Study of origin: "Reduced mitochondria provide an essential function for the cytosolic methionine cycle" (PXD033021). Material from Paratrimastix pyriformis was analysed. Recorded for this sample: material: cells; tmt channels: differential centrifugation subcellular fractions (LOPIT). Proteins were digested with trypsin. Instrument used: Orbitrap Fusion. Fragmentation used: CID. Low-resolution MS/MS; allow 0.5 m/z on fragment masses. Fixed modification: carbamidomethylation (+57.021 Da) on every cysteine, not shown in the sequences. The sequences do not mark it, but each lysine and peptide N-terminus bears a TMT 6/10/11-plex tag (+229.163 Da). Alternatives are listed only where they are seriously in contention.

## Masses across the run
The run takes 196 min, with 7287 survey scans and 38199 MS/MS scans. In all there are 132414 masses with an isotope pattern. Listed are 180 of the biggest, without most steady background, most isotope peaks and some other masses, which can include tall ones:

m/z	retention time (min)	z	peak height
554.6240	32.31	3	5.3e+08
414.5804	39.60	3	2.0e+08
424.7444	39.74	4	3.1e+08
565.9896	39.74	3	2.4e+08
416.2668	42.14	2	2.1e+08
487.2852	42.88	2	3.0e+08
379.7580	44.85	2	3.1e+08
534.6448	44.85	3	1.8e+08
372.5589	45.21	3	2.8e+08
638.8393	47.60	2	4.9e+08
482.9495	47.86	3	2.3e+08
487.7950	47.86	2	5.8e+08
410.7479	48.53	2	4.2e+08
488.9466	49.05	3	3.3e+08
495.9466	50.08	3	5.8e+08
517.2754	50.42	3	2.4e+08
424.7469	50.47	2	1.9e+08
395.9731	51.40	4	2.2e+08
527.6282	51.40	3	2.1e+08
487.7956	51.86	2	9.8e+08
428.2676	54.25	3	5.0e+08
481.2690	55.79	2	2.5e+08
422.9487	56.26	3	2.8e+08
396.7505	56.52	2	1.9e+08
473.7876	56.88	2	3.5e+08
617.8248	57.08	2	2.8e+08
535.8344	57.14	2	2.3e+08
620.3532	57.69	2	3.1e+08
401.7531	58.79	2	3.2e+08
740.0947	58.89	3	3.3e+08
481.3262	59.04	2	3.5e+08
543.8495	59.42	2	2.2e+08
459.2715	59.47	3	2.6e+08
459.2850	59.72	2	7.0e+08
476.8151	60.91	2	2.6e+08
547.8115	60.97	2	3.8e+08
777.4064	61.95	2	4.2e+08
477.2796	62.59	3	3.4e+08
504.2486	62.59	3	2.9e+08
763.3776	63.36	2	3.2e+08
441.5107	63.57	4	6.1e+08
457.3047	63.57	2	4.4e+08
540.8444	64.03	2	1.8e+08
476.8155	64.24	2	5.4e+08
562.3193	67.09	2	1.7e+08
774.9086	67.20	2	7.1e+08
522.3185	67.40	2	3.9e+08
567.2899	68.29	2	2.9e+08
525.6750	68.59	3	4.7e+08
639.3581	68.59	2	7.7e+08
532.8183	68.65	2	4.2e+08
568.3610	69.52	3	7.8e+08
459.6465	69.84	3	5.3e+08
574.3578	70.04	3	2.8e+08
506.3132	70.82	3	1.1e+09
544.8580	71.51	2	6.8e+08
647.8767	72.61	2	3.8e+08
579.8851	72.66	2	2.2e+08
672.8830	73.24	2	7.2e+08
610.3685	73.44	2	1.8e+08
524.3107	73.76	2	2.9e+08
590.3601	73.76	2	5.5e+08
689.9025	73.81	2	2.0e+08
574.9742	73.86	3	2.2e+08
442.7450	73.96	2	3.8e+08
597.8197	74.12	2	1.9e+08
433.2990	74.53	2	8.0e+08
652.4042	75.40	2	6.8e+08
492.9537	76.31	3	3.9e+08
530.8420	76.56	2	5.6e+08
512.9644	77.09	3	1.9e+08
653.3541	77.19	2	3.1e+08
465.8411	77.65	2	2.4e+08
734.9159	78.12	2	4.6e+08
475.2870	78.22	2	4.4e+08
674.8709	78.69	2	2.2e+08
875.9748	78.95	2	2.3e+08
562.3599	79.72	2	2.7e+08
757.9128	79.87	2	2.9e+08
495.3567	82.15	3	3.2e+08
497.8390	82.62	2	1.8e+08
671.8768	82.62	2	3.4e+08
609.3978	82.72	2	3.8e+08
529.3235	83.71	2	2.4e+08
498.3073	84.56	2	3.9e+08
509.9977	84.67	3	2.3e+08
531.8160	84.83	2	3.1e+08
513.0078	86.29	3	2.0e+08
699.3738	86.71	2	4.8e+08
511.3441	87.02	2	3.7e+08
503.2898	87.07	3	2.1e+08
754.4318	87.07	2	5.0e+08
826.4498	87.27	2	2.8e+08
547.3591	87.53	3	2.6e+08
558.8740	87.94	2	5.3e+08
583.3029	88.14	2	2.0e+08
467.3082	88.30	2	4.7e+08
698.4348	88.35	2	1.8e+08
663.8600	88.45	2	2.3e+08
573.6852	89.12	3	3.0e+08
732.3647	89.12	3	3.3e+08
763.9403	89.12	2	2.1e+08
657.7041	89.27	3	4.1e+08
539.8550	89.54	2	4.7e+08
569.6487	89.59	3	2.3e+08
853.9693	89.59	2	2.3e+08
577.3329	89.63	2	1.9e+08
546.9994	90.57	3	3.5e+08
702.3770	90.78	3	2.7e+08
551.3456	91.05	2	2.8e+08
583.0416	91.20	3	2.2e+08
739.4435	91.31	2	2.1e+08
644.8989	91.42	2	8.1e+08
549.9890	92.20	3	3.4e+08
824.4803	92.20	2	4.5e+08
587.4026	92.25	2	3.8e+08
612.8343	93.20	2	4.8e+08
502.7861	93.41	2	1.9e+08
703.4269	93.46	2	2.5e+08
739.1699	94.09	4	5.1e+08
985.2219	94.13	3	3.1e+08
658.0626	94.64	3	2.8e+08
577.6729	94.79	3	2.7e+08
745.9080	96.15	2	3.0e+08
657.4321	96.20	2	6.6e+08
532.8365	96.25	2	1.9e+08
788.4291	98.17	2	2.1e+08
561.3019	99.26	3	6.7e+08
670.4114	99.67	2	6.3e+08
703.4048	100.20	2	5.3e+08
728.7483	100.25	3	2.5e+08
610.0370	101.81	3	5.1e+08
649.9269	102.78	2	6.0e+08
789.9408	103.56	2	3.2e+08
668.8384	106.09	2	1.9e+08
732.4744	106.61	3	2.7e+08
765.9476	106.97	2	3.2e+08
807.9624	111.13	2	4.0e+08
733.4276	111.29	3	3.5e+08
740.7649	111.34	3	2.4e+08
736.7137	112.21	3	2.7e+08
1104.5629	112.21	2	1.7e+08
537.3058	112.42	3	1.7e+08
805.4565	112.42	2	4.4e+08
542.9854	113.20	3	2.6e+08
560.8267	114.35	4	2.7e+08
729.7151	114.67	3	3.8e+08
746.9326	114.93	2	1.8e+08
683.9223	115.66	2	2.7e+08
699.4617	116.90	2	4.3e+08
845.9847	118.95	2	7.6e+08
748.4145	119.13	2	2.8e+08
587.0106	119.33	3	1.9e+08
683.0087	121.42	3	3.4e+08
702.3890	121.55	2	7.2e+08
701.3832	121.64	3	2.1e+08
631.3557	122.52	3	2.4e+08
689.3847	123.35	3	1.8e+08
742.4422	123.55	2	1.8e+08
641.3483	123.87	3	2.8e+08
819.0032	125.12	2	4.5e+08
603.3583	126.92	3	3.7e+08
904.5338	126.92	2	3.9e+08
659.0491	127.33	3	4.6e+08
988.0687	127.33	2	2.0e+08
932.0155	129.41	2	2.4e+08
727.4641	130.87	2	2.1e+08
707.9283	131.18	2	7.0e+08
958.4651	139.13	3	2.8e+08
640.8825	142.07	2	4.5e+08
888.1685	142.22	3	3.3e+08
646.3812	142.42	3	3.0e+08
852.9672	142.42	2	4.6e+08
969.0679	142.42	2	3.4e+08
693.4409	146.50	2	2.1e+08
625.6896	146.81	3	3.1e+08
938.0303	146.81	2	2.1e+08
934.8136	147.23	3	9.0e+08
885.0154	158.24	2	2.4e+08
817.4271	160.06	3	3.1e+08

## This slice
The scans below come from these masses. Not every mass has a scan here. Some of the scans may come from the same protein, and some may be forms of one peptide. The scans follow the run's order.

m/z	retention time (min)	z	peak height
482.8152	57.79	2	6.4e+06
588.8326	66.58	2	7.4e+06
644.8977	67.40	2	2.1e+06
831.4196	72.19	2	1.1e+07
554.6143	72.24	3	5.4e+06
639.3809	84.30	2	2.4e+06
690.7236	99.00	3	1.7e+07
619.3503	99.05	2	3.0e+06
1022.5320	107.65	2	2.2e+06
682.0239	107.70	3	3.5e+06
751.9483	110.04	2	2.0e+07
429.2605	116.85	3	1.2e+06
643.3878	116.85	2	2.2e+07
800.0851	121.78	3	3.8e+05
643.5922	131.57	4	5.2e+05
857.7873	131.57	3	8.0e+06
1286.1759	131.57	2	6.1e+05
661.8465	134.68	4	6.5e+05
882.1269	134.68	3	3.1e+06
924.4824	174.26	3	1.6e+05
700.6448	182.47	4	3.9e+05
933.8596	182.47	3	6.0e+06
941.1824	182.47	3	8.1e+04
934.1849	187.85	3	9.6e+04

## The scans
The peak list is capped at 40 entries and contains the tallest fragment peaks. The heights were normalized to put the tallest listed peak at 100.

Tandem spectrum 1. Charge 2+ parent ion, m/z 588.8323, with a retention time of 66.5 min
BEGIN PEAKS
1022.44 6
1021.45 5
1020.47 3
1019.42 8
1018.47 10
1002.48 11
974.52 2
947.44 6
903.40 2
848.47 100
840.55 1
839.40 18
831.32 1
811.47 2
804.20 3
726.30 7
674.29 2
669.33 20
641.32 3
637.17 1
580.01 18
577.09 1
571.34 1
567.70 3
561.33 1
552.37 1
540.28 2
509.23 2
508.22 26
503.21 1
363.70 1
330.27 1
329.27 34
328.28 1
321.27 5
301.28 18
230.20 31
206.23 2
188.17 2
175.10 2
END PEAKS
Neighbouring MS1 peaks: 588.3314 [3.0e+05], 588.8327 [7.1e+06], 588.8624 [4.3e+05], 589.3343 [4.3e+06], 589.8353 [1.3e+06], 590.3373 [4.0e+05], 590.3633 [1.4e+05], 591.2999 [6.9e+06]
Annotation: y1+ at 175.10, a1+ at 301.28, b1+ at 329.27, y4+ at 508.22, y4+ 13C at 509.23, p-H2O++ at 580.01, a4+ at 641.32, b4+ at 669.33, b5+ at 726.30, b6+ at 839.40, b6+ 13C at 840.55, y7+ at 848.47, b7+ at 1002.48
Plausible peptides: {"VPNEGLYR": "99%"}
Source protein: Phosphoenolpyruvate synthase (PAPYR_4885, A0ABQ8UKY7)

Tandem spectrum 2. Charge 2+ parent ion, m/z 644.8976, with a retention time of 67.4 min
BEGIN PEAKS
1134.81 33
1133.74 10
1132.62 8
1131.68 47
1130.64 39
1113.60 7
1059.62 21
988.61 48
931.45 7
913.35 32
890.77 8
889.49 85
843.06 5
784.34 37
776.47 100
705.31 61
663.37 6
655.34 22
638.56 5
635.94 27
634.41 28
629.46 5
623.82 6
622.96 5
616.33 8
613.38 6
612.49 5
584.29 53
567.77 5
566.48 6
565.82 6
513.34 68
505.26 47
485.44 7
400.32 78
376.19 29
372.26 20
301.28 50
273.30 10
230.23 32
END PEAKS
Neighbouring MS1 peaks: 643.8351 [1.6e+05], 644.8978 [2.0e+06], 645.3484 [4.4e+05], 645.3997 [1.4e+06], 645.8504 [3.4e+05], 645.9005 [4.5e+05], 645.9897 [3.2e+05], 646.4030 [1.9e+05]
Annotation: a1+ at 273.30, b1+ at 301.28, a2+ at 372.26, y1+ at 376.19, b2+ at 400.32, a3+ at 485.44, y2+ at 505.26, b3+ at 513.34, b4-H2O+ at 566.48, b4+ at 584.29, y3-H2O+ at 616.33, y3+ at 634.41, p-H2O++ at 635.94, b5+ at 655.34, y4+ at 705.31, y5+ at 776.47, b6+ at 784.34, y6+ at 889.49, b7+ at 913.35, y7+ at 988.61
Plausible peptides: {"AVIAAEEK": "99%"}
Source protein: Phosphatase PAP2 family protein (PAPYR_1976, A0ABQ8UQH2)

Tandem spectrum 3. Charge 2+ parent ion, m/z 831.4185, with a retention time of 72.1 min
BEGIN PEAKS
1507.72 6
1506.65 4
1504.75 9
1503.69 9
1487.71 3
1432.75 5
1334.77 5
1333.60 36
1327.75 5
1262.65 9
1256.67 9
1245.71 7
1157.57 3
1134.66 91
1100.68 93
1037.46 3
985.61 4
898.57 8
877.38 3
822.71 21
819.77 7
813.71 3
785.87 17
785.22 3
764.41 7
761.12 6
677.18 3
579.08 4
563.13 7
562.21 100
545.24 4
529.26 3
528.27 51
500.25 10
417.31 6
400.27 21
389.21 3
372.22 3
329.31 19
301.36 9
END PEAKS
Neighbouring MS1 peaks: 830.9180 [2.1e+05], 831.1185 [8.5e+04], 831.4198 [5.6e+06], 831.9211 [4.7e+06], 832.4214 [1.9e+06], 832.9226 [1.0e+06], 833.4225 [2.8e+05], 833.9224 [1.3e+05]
Annotation: a1+ at 301.36, b1+ at 329.31, a2+ at 372.22, y3-NH3+ at 389.21, b2+ at 400.27, a3+ at 500.25, b3+ at 528.27, b3+ 13C at 529.26, y5-NH3+ at 545.24, y5+ at 562.21, y5+ 13C at 563.13, y6+ at 677.18, y7+ at 764.41, p-H2O++ at 822.71, y8+ at 877.38, b6+ at 898.57, b7+ at 985.61, y9+ at 1037.46, b8+ at 1100.68, y10+ at 1134.66, b9+ at 1157.57, y11-NH3+ at 1245.71, b10+ at 1256.67, y11+ at 1262.65, b11+ at 1327.75, y12+ at 1333.60, y12+ 13C at 1334.77, b12+ at 1487.71
Plausible peptides: {"VAQPCLSDGVACR": "99%"}
Source protein: Phosphoenolpyruvate synthase (PAPYR_4885, A0ABQ8UKY7)

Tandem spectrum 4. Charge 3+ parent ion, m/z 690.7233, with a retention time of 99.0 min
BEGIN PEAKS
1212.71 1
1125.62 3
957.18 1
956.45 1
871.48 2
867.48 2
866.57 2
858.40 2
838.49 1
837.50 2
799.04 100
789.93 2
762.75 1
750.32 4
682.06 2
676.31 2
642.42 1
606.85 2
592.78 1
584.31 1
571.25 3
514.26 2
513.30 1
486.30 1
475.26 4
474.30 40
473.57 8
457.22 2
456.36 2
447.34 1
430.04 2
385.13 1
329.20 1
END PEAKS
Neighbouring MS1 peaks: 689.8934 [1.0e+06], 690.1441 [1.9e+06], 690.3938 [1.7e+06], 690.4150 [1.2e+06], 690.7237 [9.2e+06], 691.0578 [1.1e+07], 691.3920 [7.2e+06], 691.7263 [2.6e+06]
Annotation: y4-H2O+ at 456.36, b6++ at 473.57, y4+ at 474.30, y4+ 13C at 475.26, b9++ at 606.85, y14++ at 750.32, b13++ at 799.04, y11+ at 1125.62
Plausible peptides: {"VLEAFRPAVPATDPTTR": "99%"}
Source protein: Phosphoenolpyruvate synthase (PAPYR_4885, A0ABQ8UKY7)

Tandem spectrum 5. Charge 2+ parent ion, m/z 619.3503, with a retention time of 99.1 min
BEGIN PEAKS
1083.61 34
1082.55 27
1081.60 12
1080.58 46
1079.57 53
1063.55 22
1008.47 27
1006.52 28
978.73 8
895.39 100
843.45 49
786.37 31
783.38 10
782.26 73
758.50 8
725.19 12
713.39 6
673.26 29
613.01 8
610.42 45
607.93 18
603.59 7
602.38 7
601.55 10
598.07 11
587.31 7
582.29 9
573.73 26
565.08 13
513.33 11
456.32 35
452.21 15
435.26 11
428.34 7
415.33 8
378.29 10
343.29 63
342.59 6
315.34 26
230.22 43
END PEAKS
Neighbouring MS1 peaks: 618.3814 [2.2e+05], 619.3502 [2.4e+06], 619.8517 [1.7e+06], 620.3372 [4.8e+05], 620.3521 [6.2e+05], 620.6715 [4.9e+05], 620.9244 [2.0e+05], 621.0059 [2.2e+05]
Annotation: a1+ at 315.34, b1+ at 343.29, a2+ at 428.34, y4+ at 452.21, b2+ at 456.32, b3+ at 513.33, p-H2O++ at 610.42, b4+ at 673.26, y6+ at 725.19, a5+ at 758.50, y7+ at 782.26, y7+ 13C at 783.38, b5+ at 786.37, b6+ at 843.45, y8+ at 895.39, b7+ at 1006.52, b8+ at 1063.55
Plausible peptides: {"LLGCLGYGR": "99%"}
Source protein: Phosphoenolpyruvate synthase (PAPYR_4885, A0ABQ8UKY7)

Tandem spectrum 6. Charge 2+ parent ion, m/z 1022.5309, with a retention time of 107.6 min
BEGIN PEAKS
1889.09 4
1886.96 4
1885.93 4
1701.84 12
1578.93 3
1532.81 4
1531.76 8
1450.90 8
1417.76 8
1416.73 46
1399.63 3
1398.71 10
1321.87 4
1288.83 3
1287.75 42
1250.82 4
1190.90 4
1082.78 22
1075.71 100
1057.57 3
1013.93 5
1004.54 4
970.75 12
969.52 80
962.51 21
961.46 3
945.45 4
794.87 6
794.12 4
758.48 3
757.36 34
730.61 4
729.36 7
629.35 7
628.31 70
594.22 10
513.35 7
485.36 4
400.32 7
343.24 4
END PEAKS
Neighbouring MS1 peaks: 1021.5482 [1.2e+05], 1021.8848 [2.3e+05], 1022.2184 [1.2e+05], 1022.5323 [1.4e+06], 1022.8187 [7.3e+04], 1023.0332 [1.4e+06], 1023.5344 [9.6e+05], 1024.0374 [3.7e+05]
Annotation: b1+ at 343.24, b2+ at 400.32, a3+ at 485.36, b3+ at 513.35, y4+ at 594.22, b4+ at 628.31, b4+ 13C at 629.35, a5+ at 729.36, b5+ at 757.36, b5+ 13C at 758.48, y8-NH3+ at 945.45, y8+ at 962.51, b7+ at 969.52, y9-H2O+ at 1057.57, y9+ at 1075.71, b8+ at 1082.78, b10+ at 1250.82, y11+ at 1287.75, y11+ 13C at 1288.83, b11+ at 1321.87, y12-H2O+ at 1398.71, y12+ at 1416.73, y12+ 13C at 1417.76, b12+ at 1450.90, y13+ at 1531.76, y13+ 13C at 1532.81, b13+ at 1578.93, y15+ at 1701.84
Plausible peptides: {"LGLDEPDLPAAEQYQR": "99%"}
Source protein: Phosphoenolpyruvate synthase (PAPYR_4885, A0ABQ8UKY7)

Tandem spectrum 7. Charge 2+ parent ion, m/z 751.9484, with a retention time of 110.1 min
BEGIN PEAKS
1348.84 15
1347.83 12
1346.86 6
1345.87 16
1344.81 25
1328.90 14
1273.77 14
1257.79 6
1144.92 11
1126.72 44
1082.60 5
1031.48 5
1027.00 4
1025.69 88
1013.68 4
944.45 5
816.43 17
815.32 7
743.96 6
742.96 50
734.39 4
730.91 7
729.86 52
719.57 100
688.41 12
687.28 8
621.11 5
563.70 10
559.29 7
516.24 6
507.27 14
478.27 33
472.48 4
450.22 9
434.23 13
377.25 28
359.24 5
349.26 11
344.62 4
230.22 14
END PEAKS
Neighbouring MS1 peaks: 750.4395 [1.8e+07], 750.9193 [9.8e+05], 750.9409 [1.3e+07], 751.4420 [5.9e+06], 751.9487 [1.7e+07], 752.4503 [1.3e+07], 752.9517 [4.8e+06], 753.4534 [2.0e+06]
Annotation: a1+ at 349.26, y3+ at 359.24, b1+ at 377.25, a2+ at 450.22, y4+ at 472.48, b2+ at 478.27, y5+ at 559.29, y10++ at 563.70, y6+ at 687.28, b4+ at 688.41, p-H2O++ at 742.96, y7+ at 815.32, b5+ at 816.43, b6+ at 944.45, b7-H2O+ at 1013.68, y9+ at 1025.69, b7+ at 1031.48, y10+ at 1126.72, b8+ at 1144.92, b9+ at 1257.79, b10+ at 1328.90
Plausible peptides: {"FTPLQQSLLAR": "99%"}
Source protein: Phosphoenolpyruvate synthase (PAPYR_4885, A0ABQ8UKY7)

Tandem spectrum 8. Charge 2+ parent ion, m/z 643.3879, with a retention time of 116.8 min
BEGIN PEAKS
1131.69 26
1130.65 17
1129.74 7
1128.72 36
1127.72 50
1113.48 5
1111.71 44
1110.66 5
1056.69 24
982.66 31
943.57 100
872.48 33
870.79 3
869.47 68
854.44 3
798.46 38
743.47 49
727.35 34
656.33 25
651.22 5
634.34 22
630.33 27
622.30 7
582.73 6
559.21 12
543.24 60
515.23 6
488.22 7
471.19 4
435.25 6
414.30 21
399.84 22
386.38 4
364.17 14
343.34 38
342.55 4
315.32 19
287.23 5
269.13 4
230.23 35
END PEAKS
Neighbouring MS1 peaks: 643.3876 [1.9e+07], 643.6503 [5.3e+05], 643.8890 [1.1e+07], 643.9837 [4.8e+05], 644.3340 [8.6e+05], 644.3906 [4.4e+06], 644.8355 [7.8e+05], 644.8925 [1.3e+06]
Annotation: y2-NH3+ at 287.23, a1+ at 315.32, b1+ at 343.34, a2+ at 386.38, b2+ at 414.30, y4-NH3+ at 471.19, y4+ at 488.22, a3+ at 515.23, b3+ at 543.24, y5+ at 559.21, y6+ at 630.33, p-H2O++ at 634.34, b4+ at 656.33, b5+ at 727.35, y7+ at 743.47, b6+ at 798.46, y8-H2O+ at 854.44, b7+ at 869.47, y8+ at 872.48, y9+ at 943.57, b8+ at 982.66, b9+ at 1111.71
Plausible peptides: {"LAEIAAAIER": "99%"}
Source protein: Phosphoenolpyruvate synthase (PAPYR_4885, A0ABQ8UKY7)

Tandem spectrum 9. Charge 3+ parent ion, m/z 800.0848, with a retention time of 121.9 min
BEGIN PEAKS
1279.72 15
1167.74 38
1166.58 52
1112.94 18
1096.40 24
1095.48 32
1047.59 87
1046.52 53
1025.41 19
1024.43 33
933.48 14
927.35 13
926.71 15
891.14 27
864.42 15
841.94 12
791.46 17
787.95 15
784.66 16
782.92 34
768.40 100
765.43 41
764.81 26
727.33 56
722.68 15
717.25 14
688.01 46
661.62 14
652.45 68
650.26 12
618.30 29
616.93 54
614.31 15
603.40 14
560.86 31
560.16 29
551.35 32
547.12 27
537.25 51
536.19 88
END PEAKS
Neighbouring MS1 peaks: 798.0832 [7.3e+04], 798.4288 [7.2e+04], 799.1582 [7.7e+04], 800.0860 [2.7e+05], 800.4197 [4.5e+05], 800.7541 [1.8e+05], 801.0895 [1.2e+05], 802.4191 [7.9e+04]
Annotation: y5+ at 547.12, b4+ at 614.31, b10++ at 616.93, y6+ at 618.30, b11++ at 652.45, b12++ at 688.01, y7+ at 717.25, b5+ at 727.33, b13++ at 768.40, b14++ at 841.94, y8+ at 864.42, b15++ at 891.14, b16++ at 926.71, y9+ at 1024.43, y9+ 13C at 1025.41, y10+ at 1095.48, y10+ 13C at 1096.40, b20++ at 1112.94, y11+ at 1166.58, y11+ 13C at 1167.74, y12+ at 1279.72
Plausible peptides: {"ELAALAPSHLAACFVAGEADR": "99%"}
Source protein: Phosphoenolpyruvate synthase (PAPYR_4885, A0ABQ8UKY7)

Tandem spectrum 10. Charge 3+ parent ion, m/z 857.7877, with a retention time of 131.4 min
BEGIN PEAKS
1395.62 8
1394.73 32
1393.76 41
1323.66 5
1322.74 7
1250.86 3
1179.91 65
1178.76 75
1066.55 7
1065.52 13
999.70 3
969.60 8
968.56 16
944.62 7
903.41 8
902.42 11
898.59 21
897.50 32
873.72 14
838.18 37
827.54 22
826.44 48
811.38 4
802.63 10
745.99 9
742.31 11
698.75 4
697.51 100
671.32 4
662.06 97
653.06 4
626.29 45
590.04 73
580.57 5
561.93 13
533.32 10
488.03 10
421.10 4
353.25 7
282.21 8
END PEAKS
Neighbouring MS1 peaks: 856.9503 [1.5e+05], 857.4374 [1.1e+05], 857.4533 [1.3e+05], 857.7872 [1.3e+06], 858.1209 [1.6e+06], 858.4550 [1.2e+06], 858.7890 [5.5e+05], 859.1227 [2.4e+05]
Annotation: b8++ at 561.93, y12++ at 590.04, b9++ at 626.29, b10++ at 662.06, b4+ at 671.32, b11++ at 697.51, b5+ at 742.31, b12++ at 745.99, b13++ at 802.63, y8+ at 826.44, y8+ 13C at 827.54, b14++ at 838.18, b15++ at 873.72, y9+ at 897.50, y9+ 13C at 898.59, b6+ at 902.42, y10+ at 968.56, y10+ 13C at 969.60, b7+ at 1065.52, b7+ 13C at 1066.55, y12+ at 1178.76, y12+ 13C at 1179.91, b10+ at 1322.74, b10+ 13C at 1323.66, b11+ at 1393.76, b11+ 13C at 1394.73
Plausible peptides: {"ALQEACYGEAAPLAAPVAEALAR": "90%"}
Source protein: Phosphoenolpyruvate synthase (PAPYR_4885, A0ABQ8UKY7)

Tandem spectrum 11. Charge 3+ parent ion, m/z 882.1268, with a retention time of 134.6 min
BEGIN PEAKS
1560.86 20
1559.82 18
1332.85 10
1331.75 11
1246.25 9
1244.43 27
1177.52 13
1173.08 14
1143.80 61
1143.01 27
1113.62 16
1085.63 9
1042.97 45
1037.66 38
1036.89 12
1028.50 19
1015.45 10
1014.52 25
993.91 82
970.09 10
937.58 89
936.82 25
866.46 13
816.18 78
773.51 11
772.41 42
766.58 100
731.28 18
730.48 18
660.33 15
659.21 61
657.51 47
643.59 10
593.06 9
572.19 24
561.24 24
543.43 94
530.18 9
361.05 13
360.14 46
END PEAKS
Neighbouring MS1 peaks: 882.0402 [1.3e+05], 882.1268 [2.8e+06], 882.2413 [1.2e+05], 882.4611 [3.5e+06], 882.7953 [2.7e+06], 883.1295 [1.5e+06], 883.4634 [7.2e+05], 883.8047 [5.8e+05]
Annotation: y3+ at 360.14, y3+ 13C at 361.05, b8++ at 543.43, b3+ at 561.24, y5+ at 572.19, y11++ or b9++ at 593.06, b10++ at 657.51, y6+ at 659.21, y6+ 13C at 660.33, y13++ or b11++ at 731.28, b12++ at 766.58, y7+ at 772.41, y7+ 13C at 773.51, b13++ at 816.18, b15++ at 936.82, b16++ at 993.91, y9+ at 1014.52, y9+ 13C at 1015.45, b17-NH3++ or b17-H2O++ at 1028.50, b17++ at 1036.89, y19++ at 1042.97, b8+ or b18++ at 1085.63, y10+ at 1113.62, b19++ at 1143.01, y21++ at 1173.08, y12+ at 1331.75, y12+ 13C at 1332.85, y14+ at 1559.82, y14+ 13C at 1560.86
Plausible peptides: {"AMEGRPVDVEFAVELLSPDQGR": "99%"}
Source protein: Phosphoenolpyruvate synthase (PAPYR_4885, A0ABQ8UKY7)

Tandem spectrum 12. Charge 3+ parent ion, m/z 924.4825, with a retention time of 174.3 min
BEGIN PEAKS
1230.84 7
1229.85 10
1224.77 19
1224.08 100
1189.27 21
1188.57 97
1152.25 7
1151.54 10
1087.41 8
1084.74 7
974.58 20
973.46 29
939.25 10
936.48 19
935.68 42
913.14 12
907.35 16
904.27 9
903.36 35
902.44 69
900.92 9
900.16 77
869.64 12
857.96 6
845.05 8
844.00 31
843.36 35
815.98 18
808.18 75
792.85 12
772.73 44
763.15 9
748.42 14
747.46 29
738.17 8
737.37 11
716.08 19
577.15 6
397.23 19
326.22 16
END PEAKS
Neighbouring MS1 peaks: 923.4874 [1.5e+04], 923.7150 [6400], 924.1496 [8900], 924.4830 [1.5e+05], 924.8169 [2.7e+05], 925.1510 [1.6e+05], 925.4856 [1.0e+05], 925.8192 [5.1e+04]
Annotation: y2+ at 326.22, y3+ at 397.23, b3+ at 577.15, b12++ at 716.08, b5+ at 747.46, b5+ 13C at 748.42, b13++ at 772.73, b14++ at 808.18, b15++ at 843.36, y18++ or b16++ at 900.16, y8+ at 902.44, y8+ 13C at 903.36, b17++ at 935.68, y9+ or b7+ at 973.46, b22++ at 1188.57, y24-H2O++ at 1189.27, b23++ at 1224.08
Plausible peptides: {"FAEAVPEGSLAELAALAPSHLAACF": "90%"}
Source protein: Phosphoenolpyruvate synthase (PAPYR_4885, A0ABQ8UKY7)

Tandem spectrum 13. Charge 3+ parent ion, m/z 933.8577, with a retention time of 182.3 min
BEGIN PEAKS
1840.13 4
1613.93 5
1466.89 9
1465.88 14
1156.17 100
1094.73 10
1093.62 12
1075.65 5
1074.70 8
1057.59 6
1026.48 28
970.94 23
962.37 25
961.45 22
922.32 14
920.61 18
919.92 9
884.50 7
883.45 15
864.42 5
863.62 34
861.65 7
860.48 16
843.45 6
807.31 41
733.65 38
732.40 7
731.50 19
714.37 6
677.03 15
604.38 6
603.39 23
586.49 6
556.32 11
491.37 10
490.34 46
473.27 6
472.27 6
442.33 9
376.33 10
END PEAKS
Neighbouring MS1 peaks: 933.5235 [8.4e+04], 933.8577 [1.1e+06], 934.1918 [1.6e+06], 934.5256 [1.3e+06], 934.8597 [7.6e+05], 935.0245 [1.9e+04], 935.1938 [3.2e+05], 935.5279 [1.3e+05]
Annotation: y1+ at 376.33, b2+ at 442.33, y2-H2O+ at 472.27, y2+ at 490.34, y2+ 13C at 491.37, b3+ at 556.32, y3-NH3+ at 586.49, y3+ at 603.39, y3+ 13C at 604.38, b11++ at 677.03, y4-NH3+ at 714.37, y4+ at 731.50, y4+ 13C at 732.40, b12++ at 733.65, b13++ at 807.31, y5-NH3+ at 843.45, y5+ at 860.48, y5+ 13C at 861.65, b14++ at 863.62, b6+ at 883.45, b6+ 13C at 884.50, b15++ at 919.92, y6+ or b16-H2O++ at 961.45, b16++ at 970.94, b17-H2O++ or b17-NH3++ at 1026.48, y7-NH3+ at 1057.59, y7+ at 1074.70, b8+ at 1093.62, b8+ 13C at 1094.73, b12+ at 1465.88, b12+ 13C at 1466.89
Plausible peptides: {"LVNPDDPISDGIFLLTEQINK": "99%"}
Source protein: Phosphatase PAP2 family protein (PAPYR_1976, A0ABQ8UQH2)

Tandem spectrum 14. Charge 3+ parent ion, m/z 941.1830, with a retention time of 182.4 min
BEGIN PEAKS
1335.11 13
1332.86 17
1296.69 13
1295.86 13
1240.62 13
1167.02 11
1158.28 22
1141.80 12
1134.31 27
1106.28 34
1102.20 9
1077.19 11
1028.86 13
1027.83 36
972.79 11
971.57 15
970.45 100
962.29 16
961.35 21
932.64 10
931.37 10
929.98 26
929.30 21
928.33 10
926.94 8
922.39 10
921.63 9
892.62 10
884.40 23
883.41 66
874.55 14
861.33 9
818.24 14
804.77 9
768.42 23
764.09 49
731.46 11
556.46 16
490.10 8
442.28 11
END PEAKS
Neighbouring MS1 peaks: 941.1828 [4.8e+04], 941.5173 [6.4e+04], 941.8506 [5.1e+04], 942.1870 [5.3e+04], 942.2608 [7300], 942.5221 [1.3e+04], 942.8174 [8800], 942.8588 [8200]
Annotation: no ion series assigned
Plausible peptides: unidentified

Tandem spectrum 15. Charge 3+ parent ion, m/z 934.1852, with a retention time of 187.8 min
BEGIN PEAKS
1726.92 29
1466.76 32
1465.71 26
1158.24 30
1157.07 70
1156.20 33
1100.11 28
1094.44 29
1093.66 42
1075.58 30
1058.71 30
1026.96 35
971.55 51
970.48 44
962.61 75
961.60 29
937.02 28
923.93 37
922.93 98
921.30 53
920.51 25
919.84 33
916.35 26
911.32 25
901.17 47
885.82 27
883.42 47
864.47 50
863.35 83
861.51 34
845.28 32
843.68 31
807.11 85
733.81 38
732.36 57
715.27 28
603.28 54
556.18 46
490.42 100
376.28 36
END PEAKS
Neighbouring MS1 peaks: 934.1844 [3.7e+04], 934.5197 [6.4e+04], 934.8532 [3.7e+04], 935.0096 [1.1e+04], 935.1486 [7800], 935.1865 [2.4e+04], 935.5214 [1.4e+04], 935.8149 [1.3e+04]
Against scan 13, this peptide measures about 0.98 Da heavier. Shared peaks include that scan's b12++, b13++, b14++, b15++, b16++, y1+, y2+ and y3+.
Annotation: y1+ at 376.28, y2+ at 490.42, b3+ at 556.18, y3+ at 603.28, y4+ at 732.36, b12++ at 733.81, b13++ at 807.11, y5+ at 861.51, b14++ at 863.35, b6+ at 883.42, y14++ or b15-H2O++ at 911.32, b15++ at 919.84, b16-H2O++ at 961.60, y6+ at 962.61, b16++ at 970.48, y7+ at 1075.58, b8+ at 1093.66, b19++ at 1156.20, b12+ at 1465.71
Plausible peptides: {"LVNPDDPISDGIFLLTEQ[Deamidated]INK": "98%"}
Source protein: Phosphatase PAP2 family protein (PAPYR_1976, A0ABQ8UQH2)

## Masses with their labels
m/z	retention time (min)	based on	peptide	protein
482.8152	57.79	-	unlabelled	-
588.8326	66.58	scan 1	VPNEGLYR	Phosphoenolpyruvate synthase (A0ABQ8UKY7)
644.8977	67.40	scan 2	AVIAAEEK	Phosphatase PAP2 family protein (A0ABQ8UQH2)
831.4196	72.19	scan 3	VAQPCLSDGVACR	Phosphoenolpyruvate synthase (A0ABQ8UKY7)
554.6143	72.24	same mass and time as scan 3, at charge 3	VAQPCLSDGVACR	Phosphoenolpyruvate synthase (A0ABQ8UKY7)
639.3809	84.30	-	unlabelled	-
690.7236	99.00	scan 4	VLEAFRPAVPATDPTTR	Phosphoenolpyruvate synthase (A0ABQ8UKY7)
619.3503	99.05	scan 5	LLGCLGYGR	Phosphoenolpyruvate synthase (A0ABQ8UKY7)
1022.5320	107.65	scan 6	LGLDEPDLPAAEQYQR	Phosphoenolpyruvate synthase (A0ABQ8UKY7)
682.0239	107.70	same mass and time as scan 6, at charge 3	LGLDEPDLPAAEQYQR	Phosphoenolpyruvate synthase (A0ABQ8UKY7)
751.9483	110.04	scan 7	FTPLQQSLLAR	Phosphoenolpyruvate synthase (A0ABQ8UKY7)
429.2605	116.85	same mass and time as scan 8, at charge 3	LAEIAAAIER	Phosphoenolpyruvate synthase (A0ABQ8UKY7)
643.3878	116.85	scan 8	LAEIAAAIER	Phosphoenolpyruvate synthase (A0ABQ8UKY7)
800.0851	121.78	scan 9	ELAALAPSHLAACFVAGEADR	Phosphoenolpyruvate synthase (A0ABQ8UKY7)
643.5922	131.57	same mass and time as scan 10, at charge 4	ALQEACYGEAAPLAAPVAEALAR	Phosphoenolpyruvate synthase (A0ABQ8UKY7)
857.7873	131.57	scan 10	ALQEACYGEAAPLAAPVAEALAR	Phosphoenolpyruvate synthase (A0ABQ8UKY7)
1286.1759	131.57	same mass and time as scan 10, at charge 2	ALQEACYGEAAPLAAPVAEALAR	Phosphoenolpyruvate synthase (A0ABQ8UKY7)
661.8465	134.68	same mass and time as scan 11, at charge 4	AMEGRPVDVEFAVELLSPDQGR	Phosphoenolpyruvate synthase (A0ABQ8UKY7)
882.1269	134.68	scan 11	AMEGRPVDVEFAVELLSPDQGR	Phosphoenolpyruvate synthase (A0ABQ8UKY7)
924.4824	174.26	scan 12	FAEAVPEGSLAELAALAPSHLAACF	Phosphoenolpyruvate synthase (A0ABQ8UKY7)
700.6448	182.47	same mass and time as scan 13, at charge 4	LVNPDDPISDGIFLLTEQINK	Phosphatase PAP2 family protein (A0ABQ8UQH2)
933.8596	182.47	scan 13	LVNPDDPISDGIFLLTEQINK	Phosphatase PAP2 family protein (A0ABQ8UQH2)
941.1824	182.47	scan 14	unlabelled	-
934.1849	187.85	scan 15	LVNPDDPISDGIFLLTEQ[Deamidated]INK	Phosphatase PAP2 family protein (A0ABQ8UQH2)

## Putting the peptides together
- Scans 1, 3, 4, 5, 6, 7, 8, 9, 10, 11 and 12: 11 peptides of Phosphoenolpyruvate synthase (PAPYR_4885, A0ABQ8UKY7). These scans cover residues 548-564, 724-746, 956-1000, 1002-1012, 1045-1052, 1326-1334, 1359-1374 and 1469-1500 of its 1858 residues.
- Scans 2, 13 and 15: 2 peptides of Phosphatase PAP2 family protein (PAPYR_1976, A0ABQ8UQH2). These scans cover residues 37-57 and 227-234 of its 236 residues.